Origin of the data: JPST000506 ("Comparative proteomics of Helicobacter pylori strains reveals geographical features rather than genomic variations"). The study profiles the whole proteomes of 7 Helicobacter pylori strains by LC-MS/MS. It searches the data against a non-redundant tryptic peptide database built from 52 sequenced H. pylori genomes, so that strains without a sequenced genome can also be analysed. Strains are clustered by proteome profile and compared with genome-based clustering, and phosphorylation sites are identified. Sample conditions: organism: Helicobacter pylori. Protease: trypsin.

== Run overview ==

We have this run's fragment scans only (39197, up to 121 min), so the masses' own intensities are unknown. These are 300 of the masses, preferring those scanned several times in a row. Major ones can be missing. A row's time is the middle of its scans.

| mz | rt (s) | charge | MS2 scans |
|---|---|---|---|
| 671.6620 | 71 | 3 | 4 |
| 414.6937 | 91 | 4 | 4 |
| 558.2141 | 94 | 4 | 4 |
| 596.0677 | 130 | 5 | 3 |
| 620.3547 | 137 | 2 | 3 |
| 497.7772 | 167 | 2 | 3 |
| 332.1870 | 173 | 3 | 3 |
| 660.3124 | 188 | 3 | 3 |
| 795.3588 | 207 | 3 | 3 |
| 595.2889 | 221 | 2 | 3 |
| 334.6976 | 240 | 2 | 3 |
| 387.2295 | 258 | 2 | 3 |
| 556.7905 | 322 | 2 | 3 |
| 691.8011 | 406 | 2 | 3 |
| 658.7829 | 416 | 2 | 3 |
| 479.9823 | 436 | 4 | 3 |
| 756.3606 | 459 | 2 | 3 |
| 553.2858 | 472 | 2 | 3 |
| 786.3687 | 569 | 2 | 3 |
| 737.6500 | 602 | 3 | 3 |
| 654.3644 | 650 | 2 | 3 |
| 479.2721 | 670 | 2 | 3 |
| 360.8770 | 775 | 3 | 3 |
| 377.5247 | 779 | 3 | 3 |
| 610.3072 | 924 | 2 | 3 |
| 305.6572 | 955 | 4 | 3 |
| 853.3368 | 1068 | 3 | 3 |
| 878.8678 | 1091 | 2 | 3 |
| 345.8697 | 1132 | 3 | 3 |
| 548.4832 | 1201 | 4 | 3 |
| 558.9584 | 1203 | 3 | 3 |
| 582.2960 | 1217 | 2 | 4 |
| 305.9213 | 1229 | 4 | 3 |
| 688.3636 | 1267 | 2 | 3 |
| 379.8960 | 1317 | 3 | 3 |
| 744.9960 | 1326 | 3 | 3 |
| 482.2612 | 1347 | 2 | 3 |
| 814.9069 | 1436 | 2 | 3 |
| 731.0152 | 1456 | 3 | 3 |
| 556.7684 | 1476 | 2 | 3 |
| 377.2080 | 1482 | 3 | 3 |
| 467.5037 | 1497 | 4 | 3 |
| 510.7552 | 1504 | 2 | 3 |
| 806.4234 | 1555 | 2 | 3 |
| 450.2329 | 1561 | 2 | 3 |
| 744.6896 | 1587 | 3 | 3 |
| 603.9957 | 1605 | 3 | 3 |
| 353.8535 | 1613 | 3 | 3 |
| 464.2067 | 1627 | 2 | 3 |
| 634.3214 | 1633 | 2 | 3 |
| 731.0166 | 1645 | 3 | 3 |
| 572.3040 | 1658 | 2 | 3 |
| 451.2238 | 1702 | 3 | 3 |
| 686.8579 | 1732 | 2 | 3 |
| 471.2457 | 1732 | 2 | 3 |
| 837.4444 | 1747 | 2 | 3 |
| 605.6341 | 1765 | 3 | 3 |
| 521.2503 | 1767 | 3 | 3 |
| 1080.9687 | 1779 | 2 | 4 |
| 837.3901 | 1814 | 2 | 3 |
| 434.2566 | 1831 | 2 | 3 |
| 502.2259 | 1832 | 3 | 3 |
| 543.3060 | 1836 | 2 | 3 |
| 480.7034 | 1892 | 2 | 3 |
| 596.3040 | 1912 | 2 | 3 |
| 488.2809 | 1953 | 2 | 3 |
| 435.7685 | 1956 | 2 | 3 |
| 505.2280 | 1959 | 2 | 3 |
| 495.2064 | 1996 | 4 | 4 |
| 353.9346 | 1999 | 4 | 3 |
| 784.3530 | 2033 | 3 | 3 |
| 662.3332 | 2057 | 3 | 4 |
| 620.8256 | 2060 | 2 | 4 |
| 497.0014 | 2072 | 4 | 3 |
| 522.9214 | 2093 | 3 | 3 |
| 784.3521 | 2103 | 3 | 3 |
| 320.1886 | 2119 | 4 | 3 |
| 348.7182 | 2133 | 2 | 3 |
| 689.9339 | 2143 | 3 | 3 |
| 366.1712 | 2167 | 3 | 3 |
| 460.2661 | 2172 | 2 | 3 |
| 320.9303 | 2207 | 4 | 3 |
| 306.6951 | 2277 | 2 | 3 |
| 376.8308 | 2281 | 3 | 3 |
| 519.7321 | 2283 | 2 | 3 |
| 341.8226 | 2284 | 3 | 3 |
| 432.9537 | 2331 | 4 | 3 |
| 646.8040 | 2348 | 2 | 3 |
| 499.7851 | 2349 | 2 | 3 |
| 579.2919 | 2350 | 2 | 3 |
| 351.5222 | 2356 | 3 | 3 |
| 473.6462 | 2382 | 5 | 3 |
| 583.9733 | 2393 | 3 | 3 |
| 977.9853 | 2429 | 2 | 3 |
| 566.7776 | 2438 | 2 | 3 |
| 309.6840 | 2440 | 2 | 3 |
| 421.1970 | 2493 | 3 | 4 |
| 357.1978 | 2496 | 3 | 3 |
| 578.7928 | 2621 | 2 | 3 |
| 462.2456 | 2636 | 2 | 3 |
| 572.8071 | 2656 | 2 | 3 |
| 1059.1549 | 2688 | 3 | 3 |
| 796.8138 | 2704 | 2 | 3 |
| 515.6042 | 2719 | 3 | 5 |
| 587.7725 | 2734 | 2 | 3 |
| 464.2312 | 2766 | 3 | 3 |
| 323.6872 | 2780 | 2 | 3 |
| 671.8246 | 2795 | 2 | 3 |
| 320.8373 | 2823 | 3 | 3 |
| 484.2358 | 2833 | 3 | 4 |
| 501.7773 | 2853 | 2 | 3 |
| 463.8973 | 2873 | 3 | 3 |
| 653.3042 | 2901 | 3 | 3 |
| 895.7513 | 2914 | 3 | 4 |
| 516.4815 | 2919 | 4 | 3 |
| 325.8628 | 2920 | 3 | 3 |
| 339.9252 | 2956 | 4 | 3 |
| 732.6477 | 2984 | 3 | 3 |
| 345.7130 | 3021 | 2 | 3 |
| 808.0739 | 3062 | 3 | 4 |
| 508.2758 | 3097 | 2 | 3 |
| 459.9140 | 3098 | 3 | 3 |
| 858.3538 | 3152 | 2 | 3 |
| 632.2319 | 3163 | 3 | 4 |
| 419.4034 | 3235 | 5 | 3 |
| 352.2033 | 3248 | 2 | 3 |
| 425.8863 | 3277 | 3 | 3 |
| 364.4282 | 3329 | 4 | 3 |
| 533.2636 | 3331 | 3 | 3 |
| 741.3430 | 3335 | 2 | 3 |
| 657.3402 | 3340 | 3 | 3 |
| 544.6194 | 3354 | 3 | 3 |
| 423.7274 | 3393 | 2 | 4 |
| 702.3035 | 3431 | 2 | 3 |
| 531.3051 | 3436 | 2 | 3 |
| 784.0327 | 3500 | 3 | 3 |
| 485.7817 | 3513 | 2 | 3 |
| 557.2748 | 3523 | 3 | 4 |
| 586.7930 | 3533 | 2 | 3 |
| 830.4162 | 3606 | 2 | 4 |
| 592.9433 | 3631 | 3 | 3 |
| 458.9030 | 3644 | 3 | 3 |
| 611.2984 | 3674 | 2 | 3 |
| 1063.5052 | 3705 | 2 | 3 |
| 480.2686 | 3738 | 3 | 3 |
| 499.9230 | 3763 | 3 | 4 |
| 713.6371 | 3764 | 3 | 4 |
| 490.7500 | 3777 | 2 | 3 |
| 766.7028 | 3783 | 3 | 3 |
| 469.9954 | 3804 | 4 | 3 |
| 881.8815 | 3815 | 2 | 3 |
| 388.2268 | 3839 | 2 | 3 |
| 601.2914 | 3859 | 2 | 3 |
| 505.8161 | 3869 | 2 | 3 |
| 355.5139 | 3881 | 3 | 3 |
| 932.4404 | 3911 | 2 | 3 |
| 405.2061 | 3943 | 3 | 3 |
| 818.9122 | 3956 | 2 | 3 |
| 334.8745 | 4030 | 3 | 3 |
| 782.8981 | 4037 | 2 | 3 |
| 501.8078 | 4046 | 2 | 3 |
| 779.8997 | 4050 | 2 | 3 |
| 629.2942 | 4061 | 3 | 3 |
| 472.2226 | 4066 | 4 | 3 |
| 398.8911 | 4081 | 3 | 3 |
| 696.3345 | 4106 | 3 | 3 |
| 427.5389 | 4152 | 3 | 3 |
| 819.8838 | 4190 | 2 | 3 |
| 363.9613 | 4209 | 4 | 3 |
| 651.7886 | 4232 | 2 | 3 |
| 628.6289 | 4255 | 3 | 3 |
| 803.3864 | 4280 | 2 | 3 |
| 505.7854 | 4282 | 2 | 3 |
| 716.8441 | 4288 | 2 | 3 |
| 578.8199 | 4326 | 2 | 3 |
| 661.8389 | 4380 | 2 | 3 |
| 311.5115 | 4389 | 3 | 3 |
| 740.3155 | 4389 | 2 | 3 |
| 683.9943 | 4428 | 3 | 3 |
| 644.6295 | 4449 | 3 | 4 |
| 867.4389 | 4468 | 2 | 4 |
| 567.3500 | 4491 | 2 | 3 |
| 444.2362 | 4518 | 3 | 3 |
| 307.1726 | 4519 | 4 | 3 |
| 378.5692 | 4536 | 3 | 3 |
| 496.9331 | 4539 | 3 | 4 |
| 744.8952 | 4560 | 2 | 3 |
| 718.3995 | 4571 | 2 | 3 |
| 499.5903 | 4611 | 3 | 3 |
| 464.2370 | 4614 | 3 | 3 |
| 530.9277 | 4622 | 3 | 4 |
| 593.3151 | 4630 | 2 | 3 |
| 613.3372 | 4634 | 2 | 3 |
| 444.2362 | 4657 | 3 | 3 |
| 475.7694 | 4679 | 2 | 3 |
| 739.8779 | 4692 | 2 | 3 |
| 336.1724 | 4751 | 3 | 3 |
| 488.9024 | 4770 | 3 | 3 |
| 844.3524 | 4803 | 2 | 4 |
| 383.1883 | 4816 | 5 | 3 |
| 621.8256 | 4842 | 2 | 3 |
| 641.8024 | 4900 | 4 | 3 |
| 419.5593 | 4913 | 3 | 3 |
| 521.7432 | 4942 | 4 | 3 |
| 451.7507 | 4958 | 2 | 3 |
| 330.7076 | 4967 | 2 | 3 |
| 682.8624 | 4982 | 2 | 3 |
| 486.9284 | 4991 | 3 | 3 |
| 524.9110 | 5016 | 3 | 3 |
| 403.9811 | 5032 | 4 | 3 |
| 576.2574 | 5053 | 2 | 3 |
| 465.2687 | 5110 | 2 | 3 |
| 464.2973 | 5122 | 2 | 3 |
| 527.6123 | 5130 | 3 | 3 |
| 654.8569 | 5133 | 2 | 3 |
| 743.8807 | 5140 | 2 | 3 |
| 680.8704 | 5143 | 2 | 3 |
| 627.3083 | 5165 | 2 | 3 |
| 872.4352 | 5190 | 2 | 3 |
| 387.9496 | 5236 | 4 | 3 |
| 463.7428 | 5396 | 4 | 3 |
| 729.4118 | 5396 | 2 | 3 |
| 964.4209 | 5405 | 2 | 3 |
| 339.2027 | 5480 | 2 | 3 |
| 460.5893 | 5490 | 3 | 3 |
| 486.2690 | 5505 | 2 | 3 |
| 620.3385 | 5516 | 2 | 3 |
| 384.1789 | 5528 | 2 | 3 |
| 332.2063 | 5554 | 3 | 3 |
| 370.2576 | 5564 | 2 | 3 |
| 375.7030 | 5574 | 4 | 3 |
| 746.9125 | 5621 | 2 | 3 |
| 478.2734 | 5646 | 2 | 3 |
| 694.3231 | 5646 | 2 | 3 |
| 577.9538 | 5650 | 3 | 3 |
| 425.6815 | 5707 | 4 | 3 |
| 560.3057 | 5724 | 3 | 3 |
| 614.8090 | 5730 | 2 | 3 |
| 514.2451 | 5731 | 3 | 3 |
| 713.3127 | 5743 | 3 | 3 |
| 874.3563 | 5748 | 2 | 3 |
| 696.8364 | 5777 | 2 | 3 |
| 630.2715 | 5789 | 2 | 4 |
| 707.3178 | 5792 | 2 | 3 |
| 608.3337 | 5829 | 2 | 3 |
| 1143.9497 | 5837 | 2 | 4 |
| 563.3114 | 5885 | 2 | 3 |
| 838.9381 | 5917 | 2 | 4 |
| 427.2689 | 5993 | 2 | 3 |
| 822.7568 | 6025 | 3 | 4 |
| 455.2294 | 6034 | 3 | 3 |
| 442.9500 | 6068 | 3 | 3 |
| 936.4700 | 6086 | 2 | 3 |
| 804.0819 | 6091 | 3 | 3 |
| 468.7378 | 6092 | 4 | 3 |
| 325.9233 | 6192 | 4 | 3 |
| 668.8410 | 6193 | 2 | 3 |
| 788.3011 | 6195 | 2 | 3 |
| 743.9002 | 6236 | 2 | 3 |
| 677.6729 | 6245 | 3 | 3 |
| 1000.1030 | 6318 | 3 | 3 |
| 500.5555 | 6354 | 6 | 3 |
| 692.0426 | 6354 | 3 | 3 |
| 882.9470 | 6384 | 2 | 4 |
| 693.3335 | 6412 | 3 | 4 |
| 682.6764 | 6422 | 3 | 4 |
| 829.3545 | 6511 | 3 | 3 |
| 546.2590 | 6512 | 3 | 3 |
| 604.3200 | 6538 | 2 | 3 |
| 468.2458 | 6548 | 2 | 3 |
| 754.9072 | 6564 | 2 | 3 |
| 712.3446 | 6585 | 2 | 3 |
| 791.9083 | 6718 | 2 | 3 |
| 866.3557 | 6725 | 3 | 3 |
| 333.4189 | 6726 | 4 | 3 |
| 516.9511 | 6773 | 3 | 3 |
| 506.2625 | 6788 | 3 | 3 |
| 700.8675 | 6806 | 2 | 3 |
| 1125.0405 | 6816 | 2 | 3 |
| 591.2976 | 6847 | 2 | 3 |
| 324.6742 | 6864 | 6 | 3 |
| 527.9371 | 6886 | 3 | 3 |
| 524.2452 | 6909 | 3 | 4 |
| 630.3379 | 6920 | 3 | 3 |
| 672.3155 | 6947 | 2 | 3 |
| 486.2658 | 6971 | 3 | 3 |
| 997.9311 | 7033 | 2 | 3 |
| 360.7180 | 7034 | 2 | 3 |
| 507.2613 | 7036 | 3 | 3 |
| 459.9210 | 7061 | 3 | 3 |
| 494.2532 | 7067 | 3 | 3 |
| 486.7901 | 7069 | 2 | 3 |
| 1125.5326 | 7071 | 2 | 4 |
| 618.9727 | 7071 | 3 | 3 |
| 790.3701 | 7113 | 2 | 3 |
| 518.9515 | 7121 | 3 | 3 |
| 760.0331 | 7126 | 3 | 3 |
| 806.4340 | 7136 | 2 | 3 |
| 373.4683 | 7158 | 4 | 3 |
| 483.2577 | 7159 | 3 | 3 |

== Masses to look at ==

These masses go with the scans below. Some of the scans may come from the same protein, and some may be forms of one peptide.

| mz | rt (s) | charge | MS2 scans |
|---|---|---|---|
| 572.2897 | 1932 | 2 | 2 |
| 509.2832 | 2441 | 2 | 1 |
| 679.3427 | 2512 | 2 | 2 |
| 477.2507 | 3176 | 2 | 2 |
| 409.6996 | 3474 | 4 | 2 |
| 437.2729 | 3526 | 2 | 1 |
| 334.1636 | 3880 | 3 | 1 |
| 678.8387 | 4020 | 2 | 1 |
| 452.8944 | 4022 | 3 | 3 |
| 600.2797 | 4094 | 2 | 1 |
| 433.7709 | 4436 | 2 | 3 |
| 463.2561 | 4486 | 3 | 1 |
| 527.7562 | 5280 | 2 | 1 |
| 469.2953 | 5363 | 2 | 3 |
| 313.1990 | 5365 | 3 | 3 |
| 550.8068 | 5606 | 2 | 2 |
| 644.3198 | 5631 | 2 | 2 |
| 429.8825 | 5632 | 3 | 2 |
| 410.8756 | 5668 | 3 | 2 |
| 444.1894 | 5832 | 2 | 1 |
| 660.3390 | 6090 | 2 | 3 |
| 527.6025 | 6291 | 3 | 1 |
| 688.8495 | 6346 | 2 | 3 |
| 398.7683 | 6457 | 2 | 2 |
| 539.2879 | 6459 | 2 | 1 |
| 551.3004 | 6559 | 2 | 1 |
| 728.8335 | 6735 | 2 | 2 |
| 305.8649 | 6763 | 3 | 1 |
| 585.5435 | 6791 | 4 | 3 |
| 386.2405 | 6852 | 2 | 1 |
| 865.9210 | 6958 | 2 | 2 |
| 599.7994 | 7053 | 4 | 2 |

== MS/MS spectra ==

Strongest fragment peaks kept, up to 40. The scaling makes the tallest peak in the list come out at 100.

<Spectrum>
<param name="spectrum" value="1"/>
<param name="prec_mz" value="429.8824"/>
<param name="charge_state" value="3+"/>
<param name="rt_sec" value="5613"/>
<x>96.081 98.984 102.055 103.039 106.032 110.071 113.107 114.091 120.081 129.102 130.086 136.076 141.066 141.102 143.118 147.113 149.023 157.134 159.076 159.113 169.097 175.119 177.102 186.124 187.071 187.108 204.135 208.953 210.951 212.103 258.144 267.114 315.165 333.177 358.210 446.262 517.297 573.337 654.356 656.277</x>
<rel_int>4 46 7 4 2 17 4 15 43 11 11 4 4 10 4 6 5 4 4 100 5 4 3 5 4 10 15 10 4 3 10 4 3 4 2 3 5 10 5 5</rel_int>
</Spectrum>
Proposed sequence: SVADFNHALE[Carbamidomethyl]K
Confidence in the match: medium, 70%
Fragment matches: y1 147.113, y2 333.177, y3 446.262, y4 517.297, y5 654.356, b2 187.108, b3 258.144, y1-H2O 129.102, y1-NH3 130.086, y2-H2O 315.165, b2-H2O 169.097, a2 159.113, AD-CO internal 159.076, AD internal 187.071, imm H 110.071, imm F 120.081

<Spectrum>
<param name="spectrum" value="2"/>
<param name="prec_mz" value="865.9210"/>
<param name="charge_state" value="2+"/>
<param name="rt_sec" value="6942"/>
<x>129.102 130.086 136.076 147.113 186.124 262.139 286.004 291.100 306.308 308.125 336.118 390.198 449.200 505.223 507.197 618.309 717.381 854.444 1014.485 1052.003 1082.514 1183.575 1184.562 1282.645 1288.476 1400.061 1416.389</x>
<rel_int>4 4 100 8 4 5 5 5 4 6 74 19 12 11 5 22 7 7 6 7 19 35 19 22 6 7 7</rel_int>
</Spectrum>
Proposed sequence: DGYIVTNNHVIDGADK
Confidence in the match: high, 99%
Fragment matches: y1 147.113, y2 262.139, y4 390.198, y5 505.223, y6 618.309, y7 717.381, y8 854.444, y10 1082.514, y11 1183.575, y12 1282.645, b3 336.118, b4 449.200, y1-H2O 129.102, y1-NH3 130.086, a3 308.125, imm Y 136.076

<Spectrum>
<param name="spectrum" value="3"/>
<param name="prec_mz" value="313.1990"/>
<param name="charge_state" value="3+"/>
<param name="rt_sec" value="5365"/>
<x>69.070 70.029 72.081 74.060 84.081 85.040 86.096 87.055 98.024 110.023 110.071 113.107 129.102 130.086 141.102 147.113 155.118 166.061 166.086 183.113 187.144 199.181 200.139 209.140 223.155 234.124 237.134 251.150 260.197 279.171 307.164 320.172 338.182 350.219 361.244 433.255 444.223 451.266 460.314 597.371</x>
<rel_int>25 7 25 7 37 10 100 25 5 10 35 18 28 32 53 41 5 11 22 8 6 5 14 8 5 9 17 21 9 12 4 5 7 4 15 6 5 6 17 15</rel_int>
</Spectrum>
Proposed sequence: NLIHVTIK
Confidence in the match: high, 99%
Fragment matches: y1 147.113, y1++ 74.060, y2 260.197, y3 361.244, y4 460.314, y5 597.371, y1-H2O 129.102, y1-NH3 130.086, a1 87.055, a2 200.139, HV-CO internal 209.140, IH-CO internal 223.155, HV internal 237.134, IH internal 251.150, HVT-H2O internal 320.172, HVT internal 338.182, IHV internal 350.219, IHVT internal 451.266, imm V 72.081, imm K-NH3 84.081, imm L/I 86.096, imm H 110.071

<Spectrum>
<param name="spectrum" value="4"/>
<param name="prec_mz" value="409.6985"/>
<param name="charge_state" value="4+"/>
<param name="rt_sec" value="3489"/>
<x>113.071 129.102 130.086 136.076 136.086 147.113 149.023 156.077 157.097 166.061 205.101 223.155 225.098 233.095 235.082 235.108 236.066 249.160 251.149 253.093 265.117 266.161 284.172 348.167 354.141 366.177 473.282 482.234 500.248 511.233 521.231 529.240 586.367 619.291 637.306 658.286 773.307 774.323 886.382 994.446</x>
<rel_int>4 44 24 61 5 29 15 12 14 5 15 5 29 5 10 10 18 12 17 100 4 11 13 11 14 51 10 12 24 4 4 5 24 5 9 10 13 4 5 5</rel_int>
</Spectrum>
Proposed sequence: IDHLYEDLHSEHK
Confidence in the match: high, 99%
Fragment matches: y1 147.113, y2 284.172, y4 500.248, y5 637.306, b3 366.177, y1-H2O 129.102, y1-NH3 130.086, y2-H2O 266.161, y4-H2O 482.234, y5-H2O 619.291, b3-H2O 348.167, HSE internal 354.141, DHLY internal 529.240, imm Y 136.076

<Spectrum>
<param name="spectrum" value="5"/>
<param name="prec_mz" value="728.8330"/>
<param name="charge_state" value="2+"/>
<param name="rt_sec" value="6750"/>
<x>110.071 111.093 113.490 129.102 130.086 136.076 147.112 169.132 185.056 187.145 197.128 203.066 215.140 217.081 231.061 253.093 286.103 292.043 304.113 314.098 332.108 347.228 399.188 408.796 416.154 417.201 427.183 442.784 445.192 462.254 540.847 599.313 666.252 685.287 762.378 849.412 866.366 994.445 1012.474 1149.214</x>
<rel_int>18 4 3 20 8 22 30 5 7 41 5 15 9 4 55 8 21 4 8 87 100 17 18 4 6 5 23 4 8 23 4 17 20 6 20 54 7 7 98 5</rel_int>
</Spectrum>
Proposed sequence: DDTIYSYHDSIK
Confidence in the match: high, 99%
Fragment matches: y1 147.112, y3 347.228, y4 462.254, y5 599.313, y6 762.378, y7 849.412, y8 1012.474, b2 231.061, b3 332.108, b4 445.192, y1-H2O 129.102, y1-NH3 130.086, b3-H2O 314.098, b4-H2O 427.183, a2 203.066, a3 304.113, a4 417.201, TI-CO internal 187.145, TI-H2O internal 197.128, TI internal 215.140, DT internal 217.081, HD internal 253.093, YHD internal 416.154, imm H 110.071, imm Y 136.076

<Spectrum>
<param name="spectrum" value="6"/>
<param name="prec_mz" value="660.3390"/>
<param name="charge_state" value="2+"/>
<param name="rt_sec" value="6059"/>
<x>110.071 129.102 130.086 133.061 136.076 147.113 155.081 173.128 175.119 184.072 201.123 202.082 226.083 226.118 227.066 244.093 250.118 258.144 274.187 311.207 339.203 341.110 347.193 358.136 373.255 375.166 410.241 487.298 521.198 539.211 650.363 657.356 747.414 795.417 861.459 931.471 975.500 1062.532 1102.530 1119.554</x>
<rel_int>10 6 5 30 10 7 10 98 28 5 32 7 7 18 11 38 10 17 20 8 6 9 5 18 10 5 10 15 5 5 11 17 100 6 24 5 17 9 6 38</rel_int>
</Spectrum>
Proposed sequence: SLGSNNPYNVVR
Confidence in the match: high, 99%
Fragment matches: y1 175.119, y2 274.187, y3 373.255, y4 487.298, y5 650.363, y6 747.414, y7 861.459, y8 975.500, y9 1062.532, y10 1119.554, b2 201.123, b3 258.144, y10-NH3 1102.530, a2 173.128, SN-H2O internal 184.072, SN internal 202.082, NPY internal 375.166, imm Y 136.076

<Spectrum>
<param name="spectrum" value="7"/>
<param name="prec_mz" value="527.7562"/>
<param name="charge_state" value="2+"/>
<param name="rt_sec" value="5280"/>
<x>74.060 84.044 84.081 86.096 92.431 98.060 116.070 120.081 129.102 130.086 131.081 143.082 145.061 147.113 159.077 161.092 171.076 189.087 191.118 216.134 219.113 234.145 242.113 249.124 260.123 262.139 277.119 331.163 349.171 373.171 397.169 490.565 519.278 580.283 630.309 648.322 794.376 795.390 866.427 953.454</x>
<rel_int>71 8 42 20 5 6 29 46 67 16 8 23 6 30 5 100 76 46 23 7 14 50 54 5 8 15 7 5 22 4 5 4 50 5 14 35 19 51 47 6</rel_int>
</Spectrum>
Proposed sequence: TSAFEGLDSK
Confidence in the match: high, 99%
Fragment matches: y1 147.113, y2 234.145, y3 349.171, y5 519.278, y6 648.322, y7 795.390, y8 866.427, y9 953.454, b2 189.087, b3 260.123, y1-H2O 129.102, y1-NH3 130.086, y2-H2O 216.134, y3-H2O 331.163, y6-H2O 630.309, b2-H2O 171.076, b3-H2O 242.113, a1 74.060, a2 161.092, SA-CO internal 131.081, SA internal 159.077, AF-CO internal 191.118, AF internal 219.113, FE-CO internal 249.124, FE internal 277.119, GLDS internal 373.171, imm E-H2O 84.044, imm K-NH3 84.081, imm L/I 86.096, imm F 120.081

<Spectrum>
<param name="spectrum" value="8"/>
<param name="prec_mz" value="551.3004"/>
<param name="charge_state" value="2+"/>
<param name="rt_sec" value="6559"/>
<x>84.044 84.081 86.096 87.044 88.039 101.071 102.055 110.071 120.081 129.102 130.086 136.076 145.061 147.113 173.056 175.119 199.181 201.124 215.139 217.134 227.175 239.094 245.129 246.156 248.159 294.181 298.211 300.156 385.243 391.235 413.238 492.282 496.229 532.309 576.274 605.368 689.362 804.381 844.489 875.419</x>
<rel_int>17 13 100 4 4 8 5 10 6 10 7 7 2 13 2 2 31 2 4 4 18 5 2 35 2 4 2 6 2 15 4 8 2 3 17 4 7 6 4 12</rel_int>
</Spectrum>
Proposed sequence: LLADIGGTN[Deamidated]AR
Confidence in the match: high, 98%
Fragment matches: y1 175.119, y2 246.156, y6 576.274, y7 689.362, y8 804.381, y9 875.419, b2 227.175, b3 298.211, b4 413.238, a2 199.181, a4 385.243, LAD internal 300.156, imm L/I 86.096, imm D 88.039

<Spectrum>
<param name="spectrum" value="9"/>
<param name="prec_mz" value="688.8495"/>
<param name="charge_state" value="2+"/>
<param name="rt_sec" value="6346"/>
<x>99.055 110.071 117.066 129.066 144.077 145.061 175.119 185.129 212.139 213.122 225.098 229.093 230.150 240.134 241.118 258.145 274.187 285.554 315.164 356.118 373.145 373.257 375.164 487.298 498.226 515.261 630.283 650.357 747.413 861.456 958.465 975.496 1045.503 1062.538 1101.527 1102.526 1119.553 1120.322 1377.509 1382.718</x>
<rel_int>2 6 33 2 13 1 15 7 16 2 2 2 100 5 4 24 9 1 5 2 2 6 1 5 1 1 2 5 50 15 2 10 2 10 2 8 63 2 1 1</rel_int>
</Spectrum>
Compared with scan 6, this peptide measures about 57.02 Da heavier. Recurring here: that scan's y3, y4, y5, y6, y7, y8, y9 and y10. Moved by the same mass: scan 6's b2 to 258.145, b3 to 315.164.
Proposed sequence: [Carbamidomethyl]-SLGSNNPYNVVR
Confidence in the match: medium, 75%
Fragment matches: y1 175.119, y2 274.187, y3 373.257, y4 487.298, y5 650.357, y6 747.413, y7 861.456, y8 975.496, y9 1062.538, y10 1119.553, b1 145.061, b2 258.145, b3 315.164, b6 630.283, y8-NH3 958.465, y9-NH3 1045.503, y10-NH3 1102.526, b2-H2O 240.134, b5-H2O 498.226, a1 117.066, a2 230.150, NN internal 229.093, GSNN internal 373.145, NPY internal 375.164

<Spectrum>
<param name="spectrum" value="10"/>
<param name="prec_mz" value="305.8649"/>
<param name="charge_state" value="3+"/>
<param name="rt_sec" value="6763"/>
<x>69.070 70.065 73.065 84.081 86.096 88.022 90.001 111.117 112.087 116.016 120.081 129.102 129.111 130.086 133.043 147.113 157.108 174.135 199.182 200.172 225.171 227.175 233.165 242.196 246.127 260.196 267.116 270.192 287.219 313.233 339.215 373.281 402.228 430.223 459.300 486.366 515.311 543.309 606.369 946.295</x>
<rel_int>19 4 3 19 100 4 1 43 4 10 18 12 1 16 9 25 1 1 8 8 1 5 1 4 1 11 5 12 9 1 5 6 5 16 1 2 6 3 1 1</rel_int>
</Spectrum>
Proposed sequence: RLC[Carbamidomethyl]LLIK
Confidence in the match: high, 99%
Fragment matches: y1 147.113, y2 260.196, y3 373.281, y4 486.366, b2 270.192, b3 430.223, b4 543.309, y1-H2O 129.102, y1-NH3 130.086, a1 129.111, a2 242.196, a3 402.228, a4 515.311, LL-CO internal 199.182, LL internal 227.175, imm K-NH3 84.081, imm L/I 86.096, imm R-NH3 112.087, imm C(cam) 133.043

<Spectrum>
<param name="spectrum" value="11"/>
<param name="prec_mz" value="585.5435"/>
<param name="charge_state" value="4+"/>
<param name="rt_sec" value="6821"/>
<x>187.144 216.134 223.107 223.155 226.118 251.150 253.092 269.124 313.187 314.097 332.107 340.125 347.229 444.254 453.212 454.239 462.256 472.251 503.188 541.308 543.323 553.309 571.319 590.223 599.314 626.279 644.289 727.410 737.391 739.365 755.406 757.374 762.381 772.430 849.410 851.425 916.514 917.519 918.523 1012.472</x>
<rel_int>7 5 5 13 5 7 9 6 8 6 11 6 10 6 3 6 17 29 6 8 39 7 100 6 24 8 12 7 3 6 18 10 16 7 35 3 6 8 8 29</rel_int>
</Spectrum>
Relative to scan 5, this peptide measures about 882.49 Da heavier. Shared peaks include that scan's y3, y4, y5, y6, y7 and y8.
Proposed sequence: ERVSVPSKDDTIYSYHDSIK
Confidence in the match: fairly high, 90%
Fragment matches: y3 347.229, y4 462.256, y5 599.314, y6 762.381, y7 849.410, y8 1012.472, b4 472.251, b5 571.319, b7 755.406, b2-NH3 269.124, b4-H2O 454.239, b5-H2O 553.309, b7-H2O 737.391, a4 444.254, a5 543.323, a7 727.410, SK internal 216.134, HD internal 253.092, PSK internal 313.187, DDT-H2O internal 314.097, DDT internal 332.107, HDS internal 340.125, HDSI internal 453.212, SYHD internal 503.188, PSKDDT internal 644.289

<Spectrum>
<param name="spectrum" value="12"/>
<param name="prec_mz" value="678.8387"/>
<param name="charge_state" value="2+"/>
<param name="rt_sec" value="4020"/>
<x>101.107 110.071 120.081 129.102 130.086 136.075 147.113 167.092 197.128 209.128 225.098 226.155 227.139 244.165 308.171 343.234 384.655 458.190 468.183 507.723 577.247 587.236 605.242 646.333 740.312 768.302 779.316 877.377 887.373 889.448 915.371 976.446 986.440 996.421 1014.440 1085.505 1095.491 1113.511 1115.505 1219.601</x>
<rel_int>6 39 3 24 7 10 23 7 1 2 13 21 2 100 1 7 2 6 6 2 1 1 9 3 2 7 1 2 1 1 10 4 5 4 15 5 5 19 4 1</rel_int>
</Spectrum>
Proposed sequence: HSQDHYFVVPK
Confidence in the match: high, 99%
Fragment matches: y1 147.113, y2 244.165, y3 343.234, y10 1219.601, b2 225.098, b4 468.183, b5 605.242, b6 768.302, b6++ 384.655, b7 915.371, b7++ 458.190, b8 1014.440, b8++ 507.723, b9 1113.511, y1-H2O 129.102, y1-NH3 130.086, y2-H2O 226.155, y2-NH3 227.139, b5-H2O 587.236, b8-H2O 996.421, b9-H2O 1095.491, a5 577.247, a6 740.312, a7 887.373, a8 986.440, VP internal 197.128, imm K 101.107, imm H 110.071, imm F 120.081, imm Y 136.075

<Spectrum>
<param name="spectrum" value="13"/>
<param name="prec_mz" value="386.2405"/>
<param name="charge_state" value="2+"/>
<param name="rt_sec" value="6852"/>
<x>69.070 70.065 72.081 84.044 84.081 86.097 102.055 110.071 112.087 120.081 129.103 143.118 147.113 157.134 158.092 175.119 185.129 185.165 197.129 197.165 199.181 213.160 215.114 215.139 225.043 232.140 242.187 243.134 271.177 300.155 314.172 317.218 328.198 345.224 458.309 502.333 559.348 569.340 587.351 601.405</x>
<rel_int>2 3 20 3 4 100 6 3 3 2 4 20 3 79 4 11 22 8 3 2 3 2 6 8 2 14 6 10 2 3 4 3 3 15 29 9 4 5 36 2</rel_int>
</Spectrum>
Proposed sequence: ALELIGR
Confidence in the match: high, 99%
Fragment matches: y1 175.119, y2 232.140, y3 345.224, y4 458.309, y5 587.351, b2 185.129, b3 314.172, y1-NH3 158.092, y2-NH3 215.114, y3-NH3 328.198, y5-H2O 569.340, a2 157.134, LE-CO internal 215.139, LE internal 243.134, imm E-H2O 84.044, imm L/I 86.097, imm E 102.055, imm R-NH3 112.087

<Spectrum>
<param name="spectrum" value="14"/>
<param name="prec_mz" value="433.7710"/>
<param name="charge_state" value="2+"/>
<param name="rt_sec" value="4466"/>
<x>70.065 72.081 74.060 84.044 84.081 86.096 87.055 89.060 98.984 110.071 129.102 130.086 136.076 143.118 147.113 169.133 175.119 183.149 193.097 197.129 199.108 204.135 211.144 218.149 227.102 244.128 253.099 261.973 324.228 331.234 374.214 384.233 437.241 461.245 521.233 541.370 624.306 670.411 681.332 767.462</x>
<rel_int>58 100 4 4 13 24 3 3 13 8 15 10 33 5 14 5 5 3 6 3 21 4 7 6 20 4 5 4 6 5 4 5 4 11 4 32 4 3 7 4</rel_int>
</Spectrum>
Proposed sequence: VPEPLIAK
Confidence in the match: high, 99%
Fragment matches: y1 147.113, y2 218.149, y3 331.234, y5 541.370, y6 670.411, y7 767.462, y7++ 384.233, b2 197.129, y1-H2O 129.102, y1-NH3 130.086, a2 169.133, PL-CO internal 183.149, PE-CO internal 199.108, PL internal 211.144, PE internal 227.102, PLI internal 324.228, PEPL internal 437.241, imm P 70.065, imm V 72.081, imm E-H2O 84.044, imm K-NH3 84.081, imm L/I 86.096

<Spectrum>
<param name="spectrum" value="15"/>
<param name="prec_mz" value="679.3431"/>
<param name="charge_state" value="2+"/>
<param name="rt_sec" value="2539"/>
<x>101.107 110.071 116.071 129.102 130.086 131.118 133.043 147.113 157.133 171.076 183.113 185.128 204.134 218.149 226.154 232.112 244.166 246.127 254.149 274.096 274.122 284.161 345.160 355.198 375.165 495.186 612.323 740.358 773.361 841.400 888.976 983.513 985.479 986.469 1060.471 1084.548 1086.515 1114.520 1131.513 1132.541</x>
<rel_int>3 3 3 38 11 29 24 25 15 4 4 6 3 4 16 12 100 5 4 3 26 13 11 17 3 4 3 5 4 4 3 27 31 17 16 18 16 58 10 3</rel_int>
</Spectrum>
Proposed sequence: LC[Carbamidomethyl]TPLREDEPK
Confidence in the match: high, 99%
Fragment matches: y1 147.113, y2 244.166, y8 983.513, b2 274.122, b3 375.165, b8 985.479, b9 1114.520, y1-H2O 129.102, y1-NH3 130.086, y2-H2O 226.154, y3-H2O 355.198, a2 246.127, PLREDE internal 740.358, imm K 101.107, imm C(cam) 133.043

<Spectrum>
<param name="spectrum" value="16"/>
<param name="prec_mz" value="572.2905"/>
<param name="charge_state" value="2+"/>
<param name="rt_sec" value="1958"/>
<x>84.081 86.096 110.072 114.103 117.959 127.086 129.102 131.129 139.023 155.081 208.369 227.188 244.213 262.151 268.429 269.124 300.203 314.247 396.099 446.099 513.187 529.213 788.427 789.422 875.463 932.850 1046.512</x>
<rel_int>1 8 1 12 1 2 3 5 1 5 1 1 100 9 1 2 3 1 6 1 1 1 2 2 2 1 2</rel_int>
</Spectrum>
Proposed sequence: PGNSGGALIDSR
Confidence in the match: fairly high, 85%
Fragment matches: y2 262.151, y8 788.427, y9 875.463, y11 1046.512, b2 155.081, b3 269.124, a2 127.086, imm L/I 86.096

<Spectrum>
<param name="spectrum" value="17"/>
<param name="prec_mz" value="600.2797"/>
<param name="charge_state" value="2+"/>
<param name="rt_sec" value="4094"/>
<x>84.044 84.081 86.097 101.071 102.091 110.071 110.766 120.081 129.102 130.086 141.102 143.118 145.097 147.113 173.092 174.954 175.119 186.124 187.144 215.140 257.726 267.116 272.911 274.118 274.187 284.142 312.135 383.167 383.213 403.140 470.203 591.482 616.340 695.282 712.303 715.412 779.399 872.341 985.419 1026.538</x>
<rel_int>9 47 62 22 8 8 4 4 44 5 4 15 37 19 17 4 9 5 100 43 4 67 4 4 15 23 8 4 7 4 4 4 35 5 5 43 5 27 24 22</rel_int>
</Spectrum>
Proposed sequence: TLLC[Carbamidomethyl]QNC[Carbamidomethyl]YK
Confidence in the match: high, 99%
Fragment matches: y1 147.113, y3 470.203, y5 712.303, y6 872.341, y7 985.419, b2 215.140, y1-H2O 129.102, y1-NH3 130.086, y5-NH3 695.282, a2 187.144, C[Carbamidomethyl]QN internal 403.140, imm Q-NH3 84.044, imm K-NH3 84.081, imm L/I 86.097, imm Q 101.071

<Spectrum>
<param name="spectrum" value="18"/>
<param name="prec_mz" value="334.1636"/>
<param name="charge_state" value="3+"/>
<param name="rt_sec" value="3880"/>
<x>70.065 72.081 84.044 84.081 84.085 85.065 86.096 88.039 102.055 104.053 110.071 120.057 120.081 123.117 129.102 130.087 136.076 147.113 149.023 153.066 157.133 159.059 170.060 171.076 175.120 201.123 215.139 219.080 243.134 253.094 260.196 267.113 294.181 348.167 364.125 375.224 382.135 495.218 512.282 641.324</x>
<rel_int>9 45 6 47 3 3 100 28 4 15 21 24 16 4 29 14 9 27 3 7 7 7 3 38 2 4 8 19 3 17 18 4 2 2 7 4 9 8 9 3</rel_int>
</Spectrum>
Proposed sequence: DMLEHDLK
Confidence in the match: high, 99%
Fragment matches: y1 147.113, y2 260.196, y3 375.224, y4 512.282, y5 641.324, y1-H2O 129.102, y1-NH3 130.087, a1 88.039, a2 219.080, LE-CO internal 215.139, LE internal 243.134, HD internal 253.094, EHD-H2O internal 364.125, EHD internal 382.135, LEHD internal 495.218, imm E-H2O 84.044, imm K-NH3 84.081, imm L/I 86.096, imm E 102.055, imm M 104.053, imm H 110.071

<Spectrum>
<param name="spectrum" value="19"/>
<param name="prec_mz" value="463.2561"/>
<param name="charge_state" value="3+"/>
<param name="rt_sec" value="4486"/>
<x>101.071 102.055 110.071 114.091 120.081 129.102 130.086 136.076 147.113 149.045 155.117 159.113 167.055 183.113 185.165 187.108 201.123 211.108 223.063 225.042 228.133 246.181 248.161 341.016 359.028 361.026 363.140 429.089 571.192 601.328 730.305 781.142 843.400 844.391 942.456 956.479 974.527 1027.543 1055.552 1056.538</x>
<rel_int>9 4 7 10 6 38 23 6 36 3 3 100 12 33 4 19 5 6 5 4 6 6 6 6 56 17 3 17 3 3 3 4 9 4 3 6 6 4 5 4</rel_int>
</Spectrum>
Proposed sequence: SVLNTNERDIVK
Confidence in the match: fairly high, 90%
Fragment matches: y1 147.113, y2 246.181, y8 974.527, y10++ 601.328, b2 187.108, y1-H2O 129.102, y1-NH3 130.086, a2 159.113, imm E 102.055

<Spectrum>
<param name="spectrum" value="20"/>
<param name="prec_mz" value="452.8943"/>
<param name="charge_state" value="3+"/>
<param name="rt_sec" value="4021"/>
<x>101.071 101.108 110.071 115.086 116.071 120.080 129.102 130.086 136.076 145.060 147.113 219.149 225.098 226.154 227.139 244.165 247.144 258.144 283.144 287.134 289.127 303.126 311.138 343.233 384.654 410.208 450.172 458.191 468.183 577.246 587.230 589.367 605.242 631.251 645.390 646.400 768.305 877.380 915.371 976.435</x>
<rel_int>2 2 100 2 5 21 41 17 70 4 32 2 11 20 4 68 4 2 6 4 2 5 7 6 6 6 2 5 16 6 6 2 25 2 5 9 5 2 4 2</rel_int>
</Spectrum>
The same neutral mass as scan 12, at another charge and at about the same time. Shared peaks include that scan's b5, b6, b6++, b7, b7++, y1, y2 and y3.
Proposed sequence: HSQDHYFVVPK
Confidence in the match: high, 99%
Fragment matches: y1 147.113, y2 244.165, y3 343.233, y5 589.367, b2 225.098, b4 468.183, b5 605.242, b5++ 303.126, b6 768.305, b6++ 384.654, b7 915.371, b7++ 458.191, y1-H2O 129.102, y1-NH3 130.086, y2-H2O 226.154, y2-NH3 227.139, b4-H2O 450.172, b5-H2O 587.230, a5 577.246, FV-CO internal 219.149, FV internal 247.144, YF-CO internal 283.144, YF internal 311.138, YFV internal 410.208, imm Q 101.071, imm K 101.108, imm H 110.071, imm F 120.080, imm Y 136.076

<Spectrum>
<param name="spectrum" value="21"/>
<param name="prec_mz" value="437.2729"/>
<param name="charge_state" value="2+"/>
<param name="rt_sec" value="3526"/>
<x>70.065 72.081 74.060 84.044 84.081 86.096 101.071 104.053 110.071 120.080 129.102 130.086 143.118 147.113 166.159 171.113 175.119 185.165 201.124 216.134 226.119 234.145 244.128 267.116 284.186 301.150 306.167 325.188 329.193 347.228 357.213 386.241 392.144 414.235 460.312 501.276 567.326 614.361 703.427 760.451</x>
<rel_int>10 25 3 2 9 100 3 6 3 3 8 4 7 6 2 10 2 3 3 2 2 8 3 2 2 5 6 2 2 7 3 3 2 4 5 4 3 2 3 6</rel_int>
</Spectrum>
Proposed sequence: LGSGVIISK
Confidence in the match: high, 99%
Fragment matches: y1 147.113, y2 234.145, y3 347.228, y4 460.312, y7 703.427, y8 760.451, b2 171.113, b5 414.235, y1-H2O 129.102, y1-NH3 130.086, y2-H2O 216.134, a2 143.118, a5 386.241, IS internal 201.124, SGV-H2O internal 226.119, SGV internal 244.128, GSGV internal 301.150, SGVI internal 357.213, imm V 72.081, imm K-NH3 84.081, imm L/I 86.096

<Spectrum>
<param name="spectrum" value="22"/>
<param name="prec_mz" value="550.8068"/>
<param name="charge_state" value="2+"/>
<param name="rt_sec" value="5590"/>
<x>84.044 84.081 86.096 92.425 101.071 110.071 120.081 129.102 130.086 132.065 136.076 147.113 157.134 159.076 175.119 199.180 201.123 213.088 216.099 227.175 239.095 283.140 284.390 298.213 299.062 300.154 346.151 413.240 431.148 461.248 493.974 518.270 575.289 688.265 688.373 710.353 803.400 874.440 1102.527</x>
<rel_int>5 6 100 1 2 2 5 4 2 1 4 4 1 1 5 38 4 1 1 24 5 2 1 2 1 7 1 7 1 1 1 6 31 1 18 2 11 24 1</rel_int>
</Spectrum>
Against scan 8, this peptide measures about 0.99 Da lighter. Shared peaks include scan 8's b2, b3, b4 and y1. Shifted by that mass: that scan's y6 to 575.289, y7 to 688.373, y8 to 803.400, y9 to 874.440.
Proposed sequence: LLADIGGTNAR
Confidence in the match: high, 99%
Fragment matches: y1 175.119, y4 461.248, y5 518.270, y6 575.289, y7 688.373, y8 803.400, y9 874.440, b2 227.175, b3 298.213, b4 413.240, a2 199.180, GT internal 159.076, TN internal 216.099, LAD internal 300.154, imm L/I 86.096

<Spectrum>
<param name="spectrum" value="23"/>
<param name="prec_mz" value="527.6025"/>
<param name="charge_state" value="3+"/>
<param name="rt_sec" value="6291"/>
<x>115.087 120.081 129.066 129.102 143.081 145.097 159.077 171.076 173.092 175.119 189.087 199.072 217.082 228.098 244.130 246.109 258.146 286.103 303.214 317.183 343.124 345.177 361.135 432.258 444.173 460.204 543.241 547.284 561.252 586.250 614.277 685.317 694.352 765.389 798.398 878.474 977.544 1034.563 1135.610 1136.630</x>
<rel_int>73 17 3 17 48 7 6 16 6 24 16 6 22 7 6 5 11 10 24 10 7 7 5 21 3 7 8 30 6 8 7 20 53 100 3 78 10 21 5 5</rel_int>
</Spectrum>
Proposed sequence: AATDSTGVIAFDEKR
Confidence in the match: high, 99%
Fragment matches: y1 175.119, y2 303.214, y3 432.258, y4 547.284, y5 694.352, y6 765.389, y7 878.474, y8 977.544, y9 1034.563, y10 1135.610, b2 143.081, b3 244.130, b7-H2O 586.250, b8-H2O 685.317, b9-H2O 798.398, a2 115.087, AT-CO internal 145.097, TG internal 159.077, ST-H2O internal 171.076, AT internal 173.092, ST internal 189.087, TD-H2O internal 199.072, TD internal 217.082, STG-H2O internal 228.098, STG internal 246.109, EK internal 258.146, STGV internal 345.177, DSTG internal 361.135, imm F 120.081

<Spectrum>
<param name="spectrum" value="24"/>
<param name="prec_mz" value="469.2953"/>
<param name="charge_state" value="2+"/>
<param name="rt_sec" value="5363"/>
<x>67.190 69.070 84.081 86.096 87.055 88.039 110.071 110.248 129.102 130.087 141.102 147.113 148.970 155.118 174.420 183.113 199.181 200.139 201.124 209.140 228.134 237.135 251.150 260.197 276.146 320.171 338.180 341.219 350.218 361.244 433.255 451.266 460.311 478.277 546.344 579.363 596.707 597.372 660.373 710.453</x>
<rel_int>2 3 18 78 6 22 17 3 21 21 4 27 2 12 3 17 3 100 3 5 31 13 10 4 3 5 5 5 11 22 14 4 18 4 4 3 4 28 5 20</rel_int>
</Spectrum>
Same neutral mass as scan 3, in a different charge state and at about the same time. The peaks in common include that scan's y1, y2, y3, y4 and y5.
Proposed sequence: NLIHVTIK
Confidence in the match: high, 99%
Fragment matches: y1 147.113, y2 260.197, y3 361.244, y4 460.311, y5 597.372, y6 710.453, b2 228.134, b3 341.219, b4 478.277, y1-H2O 129.102, y1-NH3 130.087, y5-H2O 579.363, a1 87.055, a2 200.139, VT-H2O internal 183.113, VT internal 201.124, HV-CO internal 209.140, HV internal 237.135, IH internal 251.150, HVT-H2O internal 320.171, HVT internal 338.180, IHV internal 350.218, IHVT internal 451.266, imm K-NH3 84.081, imm L/I 86.096, imm H 110.071

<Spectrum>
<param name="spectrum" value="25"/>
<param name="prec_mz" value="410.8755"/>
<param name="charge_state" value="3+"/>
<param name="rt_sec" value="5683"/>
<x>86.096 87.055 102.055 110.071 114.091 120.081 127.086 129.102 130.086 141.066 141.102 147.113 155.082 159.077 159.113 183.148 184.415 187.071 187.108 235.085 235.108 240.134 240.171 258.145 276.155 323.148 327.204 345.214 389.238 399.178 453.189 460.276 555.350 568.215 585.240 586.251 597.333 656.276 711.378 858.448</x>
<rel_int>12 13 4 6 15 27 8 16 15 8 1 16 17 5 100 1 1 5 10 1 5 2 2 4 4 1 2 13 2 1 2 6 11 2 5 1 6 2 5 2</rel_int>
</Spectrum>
Proposed sequence: SVADFNHALEK
Confidence in the match: high, 99%
Fragment matches: y1 147.113, y2 276.155, y3 389.238, y4 460.276, y5 597.333, y6 711.378, y7 858.448, b2 187.108, b3 258.145, y1-H2O 129.102, y1-NH3 130.086, b3-H2O 240.134, a2 159.113, AD-CO internal 159.077, AD internal 187.071, NHA internal 323.148, FNH internal 399.178, imm L/I 86.096, imm N 87.055, imm E 102.055, imm H 110.071, imm F 120.081

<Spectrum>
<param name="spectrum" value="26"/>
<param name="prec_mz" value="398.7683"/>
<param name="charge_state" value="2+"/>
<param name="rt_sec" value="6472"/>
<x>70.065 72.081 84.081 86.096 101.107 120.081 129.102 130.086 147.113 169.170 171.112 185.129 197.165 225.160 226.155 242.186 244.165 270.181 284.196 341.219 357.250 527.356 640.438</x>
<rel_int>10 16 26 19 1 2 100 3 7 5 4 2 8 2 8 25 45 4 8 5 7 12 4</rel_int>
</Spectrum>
Proposed sequence: [Carbamidomethyl]-VLAVLPK
Confidence in the match: fairly high, 90%
Fragment matches: y1 147.113, y2 244.165, y3 357.250, y5 527.356, y6 640.438, b2 270.181, b3 341.219, y1-NH3 130.086, y2-H2O 226.155, a1 129.102, a2 242.186, AV internal 171.112, LA internal 185.129, LAV internal 284.196, imm P 70.065, imm V 72.081, imm K-NH3 84.081, imm L/I 86.096, imm K 101.107

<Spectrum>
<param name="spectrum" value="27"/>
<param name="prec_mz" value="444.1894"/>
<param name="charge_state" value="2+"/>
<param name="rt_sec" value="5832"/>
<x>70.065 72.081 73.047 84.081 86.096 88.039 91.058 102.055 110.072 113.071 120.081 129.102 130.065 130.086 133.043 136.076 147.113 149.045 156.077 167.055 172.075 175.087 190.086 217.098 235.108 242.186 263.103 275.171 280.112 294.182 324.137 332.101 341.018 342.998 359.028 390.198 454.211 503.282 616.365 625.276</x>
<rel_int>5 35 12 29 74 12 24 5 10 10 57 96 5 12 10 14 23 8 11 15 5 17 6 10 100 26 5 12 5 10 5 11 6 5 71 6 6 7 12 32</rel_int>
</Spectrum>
Proposed sequence: DFGNC[Carbamidomethyl]FK
Confidence in the match: fairly high, 95%
Fragment matches: y1 147.113, y2 294.182, y3 454.211, y5 625.276, b2 263.103, y1-H2O 129.102, y1-NH3 130.086, a1 88.039, a2 235.108, GNC[Carbamidomethyl] internal 332.101, imm K-NH3 84.081, imm F 120.081, imm C(cam) 133.043

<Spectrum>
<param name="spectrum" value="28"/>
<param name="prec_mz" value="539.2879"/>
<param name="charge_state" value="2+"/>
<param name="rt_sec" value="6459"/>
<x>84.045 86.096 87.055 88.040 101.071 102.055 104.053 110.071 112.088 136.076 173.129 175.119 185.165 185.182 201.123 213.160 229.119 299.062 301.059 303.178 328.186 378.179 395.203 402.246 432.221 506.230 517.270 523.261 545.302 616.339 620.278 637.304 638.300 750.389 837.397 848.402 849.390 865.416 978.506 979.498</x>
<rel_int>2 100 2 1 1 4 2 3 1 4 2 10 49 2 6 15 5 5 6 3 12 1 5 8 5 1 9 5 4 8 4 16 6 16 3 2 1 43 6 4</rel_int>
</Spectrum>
Proposed sequence: VLDLNQGYR
Confidence in the match: high, 99%
Fragment matches: y1 175.119, y3 395.203, y4 523.261, y5 637.304, y6 750.389, y7 865.416, y8 978.506, b2 213.160, b3 328.186, y3-NH3 378.179, y4-NH3 506.230, y5-NH3 620.278, a2 185.165, LD-CO internal 201.123, LD internal 229.119, imm Q-NH3 84.045, imm L/I 86.096, imm N 87.055, imm D 88.040, imm Q 101.071, imm R-NH3 112.088, imm Y 136.076

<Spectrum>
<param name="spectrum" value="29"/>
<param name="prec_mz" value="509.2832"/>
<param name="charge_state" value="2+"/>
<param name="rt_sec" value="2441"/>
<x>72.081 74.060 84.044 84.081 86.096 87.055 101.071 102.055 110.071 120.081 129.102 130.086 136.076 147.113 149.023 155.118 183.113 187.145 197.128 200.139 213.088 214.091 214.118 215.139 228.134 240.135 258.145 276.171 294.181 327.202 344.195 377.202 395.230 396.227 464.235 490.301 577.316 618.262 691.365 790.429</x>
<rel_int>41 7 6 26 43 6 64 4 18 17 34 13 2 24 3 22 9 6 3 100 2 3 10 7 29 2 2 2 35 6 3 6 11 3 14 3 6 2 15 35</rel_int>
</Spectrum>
Proposed sequence: [Carbamidomethyl]-AVVNISTEK
Confidence in the match: medium, 70%
Fragment matches: y1 147.113, y3 377.202, y4 464.235, y5 577.316, y6 691.365, y7 790.429, b2 228.134, b3 327.202, y1-H2O 129.102, y1-NH3 130.086, y2-H2O 258.145, a1 101.071, a2 200.139, VN internal 214.118, imm V 72.081, imm T 74.060, imm E-H2O 84.044, imm K-NH3 84.081, imm L/I 86.096, imm N 87.055, imm E 102.055

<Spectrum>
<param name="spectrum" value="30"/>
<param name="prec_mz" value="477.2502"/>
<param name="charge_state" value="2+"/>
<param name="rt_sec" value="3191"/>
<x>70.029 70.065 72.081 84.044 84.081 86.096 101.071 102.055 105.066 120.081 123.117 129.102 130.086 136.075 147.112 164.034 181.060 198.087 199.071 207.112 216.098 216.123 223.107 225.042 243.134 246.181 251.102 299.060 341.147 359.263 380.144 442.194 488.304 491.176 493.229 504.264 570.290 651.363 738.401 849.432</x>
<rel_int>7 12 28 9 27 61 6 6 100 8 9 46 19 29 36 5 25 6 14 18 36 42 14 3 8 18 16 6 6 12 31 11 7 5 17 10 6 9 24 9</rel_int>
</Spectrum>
Proposed sequence: SQSYELVK
Confidence in the match: high, 99%
Fragment matches: y1 147.112, y2 246.181, y3 359.263, y4 488.304, y5 651.363, y6 738.401, b2 216.098, y1-H2O 129.102, y1-NH3 130.086, y7-NH3 849.432, b2-H2O 198.087, b2-NH3 199.071, SY-CO internal 223.107, EL internal 243.134, SY internal 251.102, SYE internal 380.144, SYEL internal 493.229, imm V 72.081, imm E-H2O 84.044, imm K-NH3 84.081, imm L/I 86.096, imm Q 101.071, imm E 102.055, imm Y 136.075

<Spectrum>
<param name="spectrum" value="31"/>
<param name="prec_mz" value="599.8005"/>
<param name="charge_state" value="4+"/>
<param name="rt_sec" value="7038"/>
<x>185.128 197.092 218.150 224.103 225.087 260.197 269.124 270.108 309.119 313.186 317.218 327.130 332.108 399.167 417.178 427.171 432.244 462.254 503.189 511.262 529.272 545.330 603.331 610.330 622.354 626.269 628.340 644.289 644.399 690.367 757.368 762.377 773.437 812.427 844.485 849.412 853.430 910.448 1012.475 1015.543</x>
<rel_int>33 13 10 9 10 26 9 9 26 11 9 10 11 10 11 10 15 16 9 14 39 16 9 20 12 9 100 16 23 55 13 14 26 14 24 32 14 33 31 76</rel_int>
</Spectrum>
Proposed sequence: [Carbamidomethyl]-ERVSVPSKDDTIYSYHDSIK
Confidence in the match: very low, 25%
Competing matches: E[Carbamidomethyl]RVSVPSKDDTIYSYHDSIK (very low, 5%)
Same sequence; the site is what is uncertain.
Fragment matches for the leading candidate: y2 260.197, y4 462.254, y6 762.377, y7 849.412, y8 1012.475, b4 529.272, b5 628.340, b7 812.427, b4-H2O 511.262, b5-H2O 610.330, PSK internal 313.186, DDT internal 332.108, SYHD internal 503.189, PSKDDT internal 644.289

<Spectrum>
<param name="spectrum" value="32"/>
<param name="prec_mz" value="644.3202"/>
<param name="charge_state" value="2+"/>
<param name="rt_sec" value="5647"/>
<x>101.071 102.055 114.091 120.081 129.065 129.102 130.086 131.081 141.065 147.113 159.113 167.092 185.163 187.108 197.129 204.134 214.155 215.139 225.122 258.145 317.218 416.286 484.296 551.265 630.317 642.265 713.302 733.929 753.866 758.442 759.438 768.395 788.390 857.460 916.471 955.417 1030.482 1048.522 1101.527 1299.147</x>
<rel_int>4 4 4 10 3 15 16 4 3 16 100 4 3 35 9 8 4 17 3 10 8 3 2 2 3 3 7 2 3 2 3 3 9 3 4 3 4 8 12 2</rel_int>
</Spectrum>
Proposed sequence: SVADFNH[Carbamidomethyl]ALEK
Confidence in the match: very low, 30%
Competing matches: SVADFNHALE[Carbamidomethyl]K (very low, 10%)
Same sequence; the site is what is uncertain.
Fragment matches for the leading candidate: y1 147.113, y6 768.395, y8 1030.482, y9 1101.527, y9++ 551.265, b2 187.108, b3 258.145, y1-H2O 129.102, y1-NH3 130.086, a2 159.113, imm E 102.055, imm F 120.081

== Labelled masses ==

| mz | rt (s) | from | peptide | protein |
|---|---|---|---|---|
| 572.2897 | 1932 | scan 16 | PGNSGGALIDSR | DegQ family serine endoprotease (A0ABD7CBI9) |
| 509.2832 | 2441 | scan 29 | [Carbamidomethyl]-AVVNISTEK (uncertain) | DegQ family serine endoprotease (A0ABD7CBI9), if the peptide is right |
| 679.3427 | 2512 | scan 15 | LC[Carbamidomethyl]TPLREDEPK | gatC |
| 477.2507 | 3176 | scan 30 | SQSYELVK | trpS |
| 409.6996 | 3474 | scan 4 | IDHLYEDLHSEHK | gmd |
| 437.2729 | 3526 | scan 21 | LGSGVIISK | DegQ family serine endoprotease (A0ABD7CBI9) |
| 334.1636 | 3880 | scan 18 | DMLEHDLK | a variant or close relative of gmd |
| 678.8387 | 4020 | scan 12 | HSQDHYFVVPK | gatC |
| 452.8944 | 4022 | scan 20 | HSQDHYFVVPK | gatC |
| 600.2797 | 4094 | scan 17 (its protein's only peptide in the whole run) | TLLC[Carbamidomethyl]QNC[Carbamidomethyl]YK | priA (rests on one peptide) |
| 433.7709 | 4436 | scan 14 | VPEPLIAK | trpS |
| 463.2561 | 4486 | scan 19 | SVLNTNERDIVK | glyS |
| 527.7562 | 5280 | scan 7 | TSAFEGLDSK | a variant or close relative of glyS |
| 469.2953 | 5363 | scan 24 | NLIHVTIK | rpsE |
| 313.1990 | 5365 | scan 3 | NLIHVTIK | rpsE |
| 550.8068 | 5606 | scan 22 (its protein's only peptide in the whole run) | LLADIGGTNAR | glk (rests on one peptide) |
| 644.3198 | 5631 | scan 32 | SVADFNH[Carbamidomethyl]ALEK (only a guess) | DegQ family serine endoprotease (A0ABD7CBI9), if the peptide is right |
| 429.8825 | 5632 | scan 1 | SVADFNHALE[Carbamidomethyl]K (uncertain) | DegQ family serine endoprotease (A0ABD7CBI9), if the peptide is right |
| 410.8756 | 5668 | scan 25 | SVADFNHALEK | DegQ family serine endoprotease (A0ABD7CBI9) |
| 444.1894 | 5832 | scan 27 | DFGNC[Carbamidomethyl]FK | trpS |
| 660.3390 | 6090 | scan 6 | SLGSNNPYNVVR | rpsE |
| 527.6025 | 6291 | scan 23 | AATDSTGVIAFDEKR | a variant or close relative of trpS |
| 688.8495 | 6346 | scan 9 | [Carbamidomethyl]-SLGSNNPYNVVR (uncertain) | rpsE, if the peptide is right |
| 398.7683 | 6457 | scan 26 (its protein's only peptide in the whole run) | [Carbamidomethyl]-VLAVLPK | rplX (rests on one peptide) |
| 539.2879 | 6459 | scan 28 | VLDLNQGYR | DegQ family serine endoprotease (A0ABD7CBI9) |
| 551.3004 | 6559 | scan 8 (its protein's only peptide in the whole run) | LLADIGGTN[Deamidated]AR | glk (rests on one peptide) |
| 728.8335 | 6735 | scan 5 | DDTIYSYHDSIK | DegQ family serine endoprotease (A0ABD7CBI9) |
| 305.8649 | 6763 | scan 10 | RLC[Carbamidomethyl]LLIK | glyS |
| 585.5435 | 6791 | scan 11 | ERVSVPSKDDTIYSYHDSIK | DegQ family serine endoprotease (A0ABD7CBI9) |
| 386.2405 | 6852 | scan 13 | ALELIGR | a variant or close relative of glyS |
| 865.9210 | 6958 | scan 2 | DGYIVTNNHVIDGADK | DegQ family serine endoprotease (A0ABD7CBI9) |
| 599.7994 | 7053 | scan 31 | [Carbamidomethyl]-ERVSVPSKDDTIYSYHDSIK (only a guess) | DegQ family serine endoprotease (A0ABD7CBI9), if the peptide is right |

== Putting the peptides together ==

- Scans 2, 5, 11, 16, 21, 25 and 28: 7 peptides of DegQ family serine endoprotease (HGK51_02175, A0ABD7CBI9). These scans cover residues 31-50, 100-124, 219-230, 443-453 and 463-471 of its 476 residues. Scans 1, 29, 31 and 32 may belong here too.
- Scans 3, 6 and 24: 2 peptides of Small ribosomal subunit protein uS5 (rpsE, P66572). These scans cover residues 68-75 and 125-136 of its 147 residues. Scan 9 may belong here too.
- Scans 4 and 18: 2 peptides of GDP-mannose 4,6-dehydratase (gmd, A0A2T6V4N9) or of its close relatives.
- Scans 7, 10, 13 and 19: 4 peptides of Glycine--tRNA ligase beta subunit (glyS, A0AB37UYZ7) or of its close relatives.
- Scans 12, 15 and 20: 2 peptides of Glutamyl-tRNA(Gln) amidotransferase subunit C (gatC, O25626). These scans cover residues 55-65 and 80-90 of its 93 residues.
- Scans 14, 23, 27 and 30: 4 peptides of Tryptophan--tRNA ligase (trpS, A0A7K1NZZ0) or of its close relatives.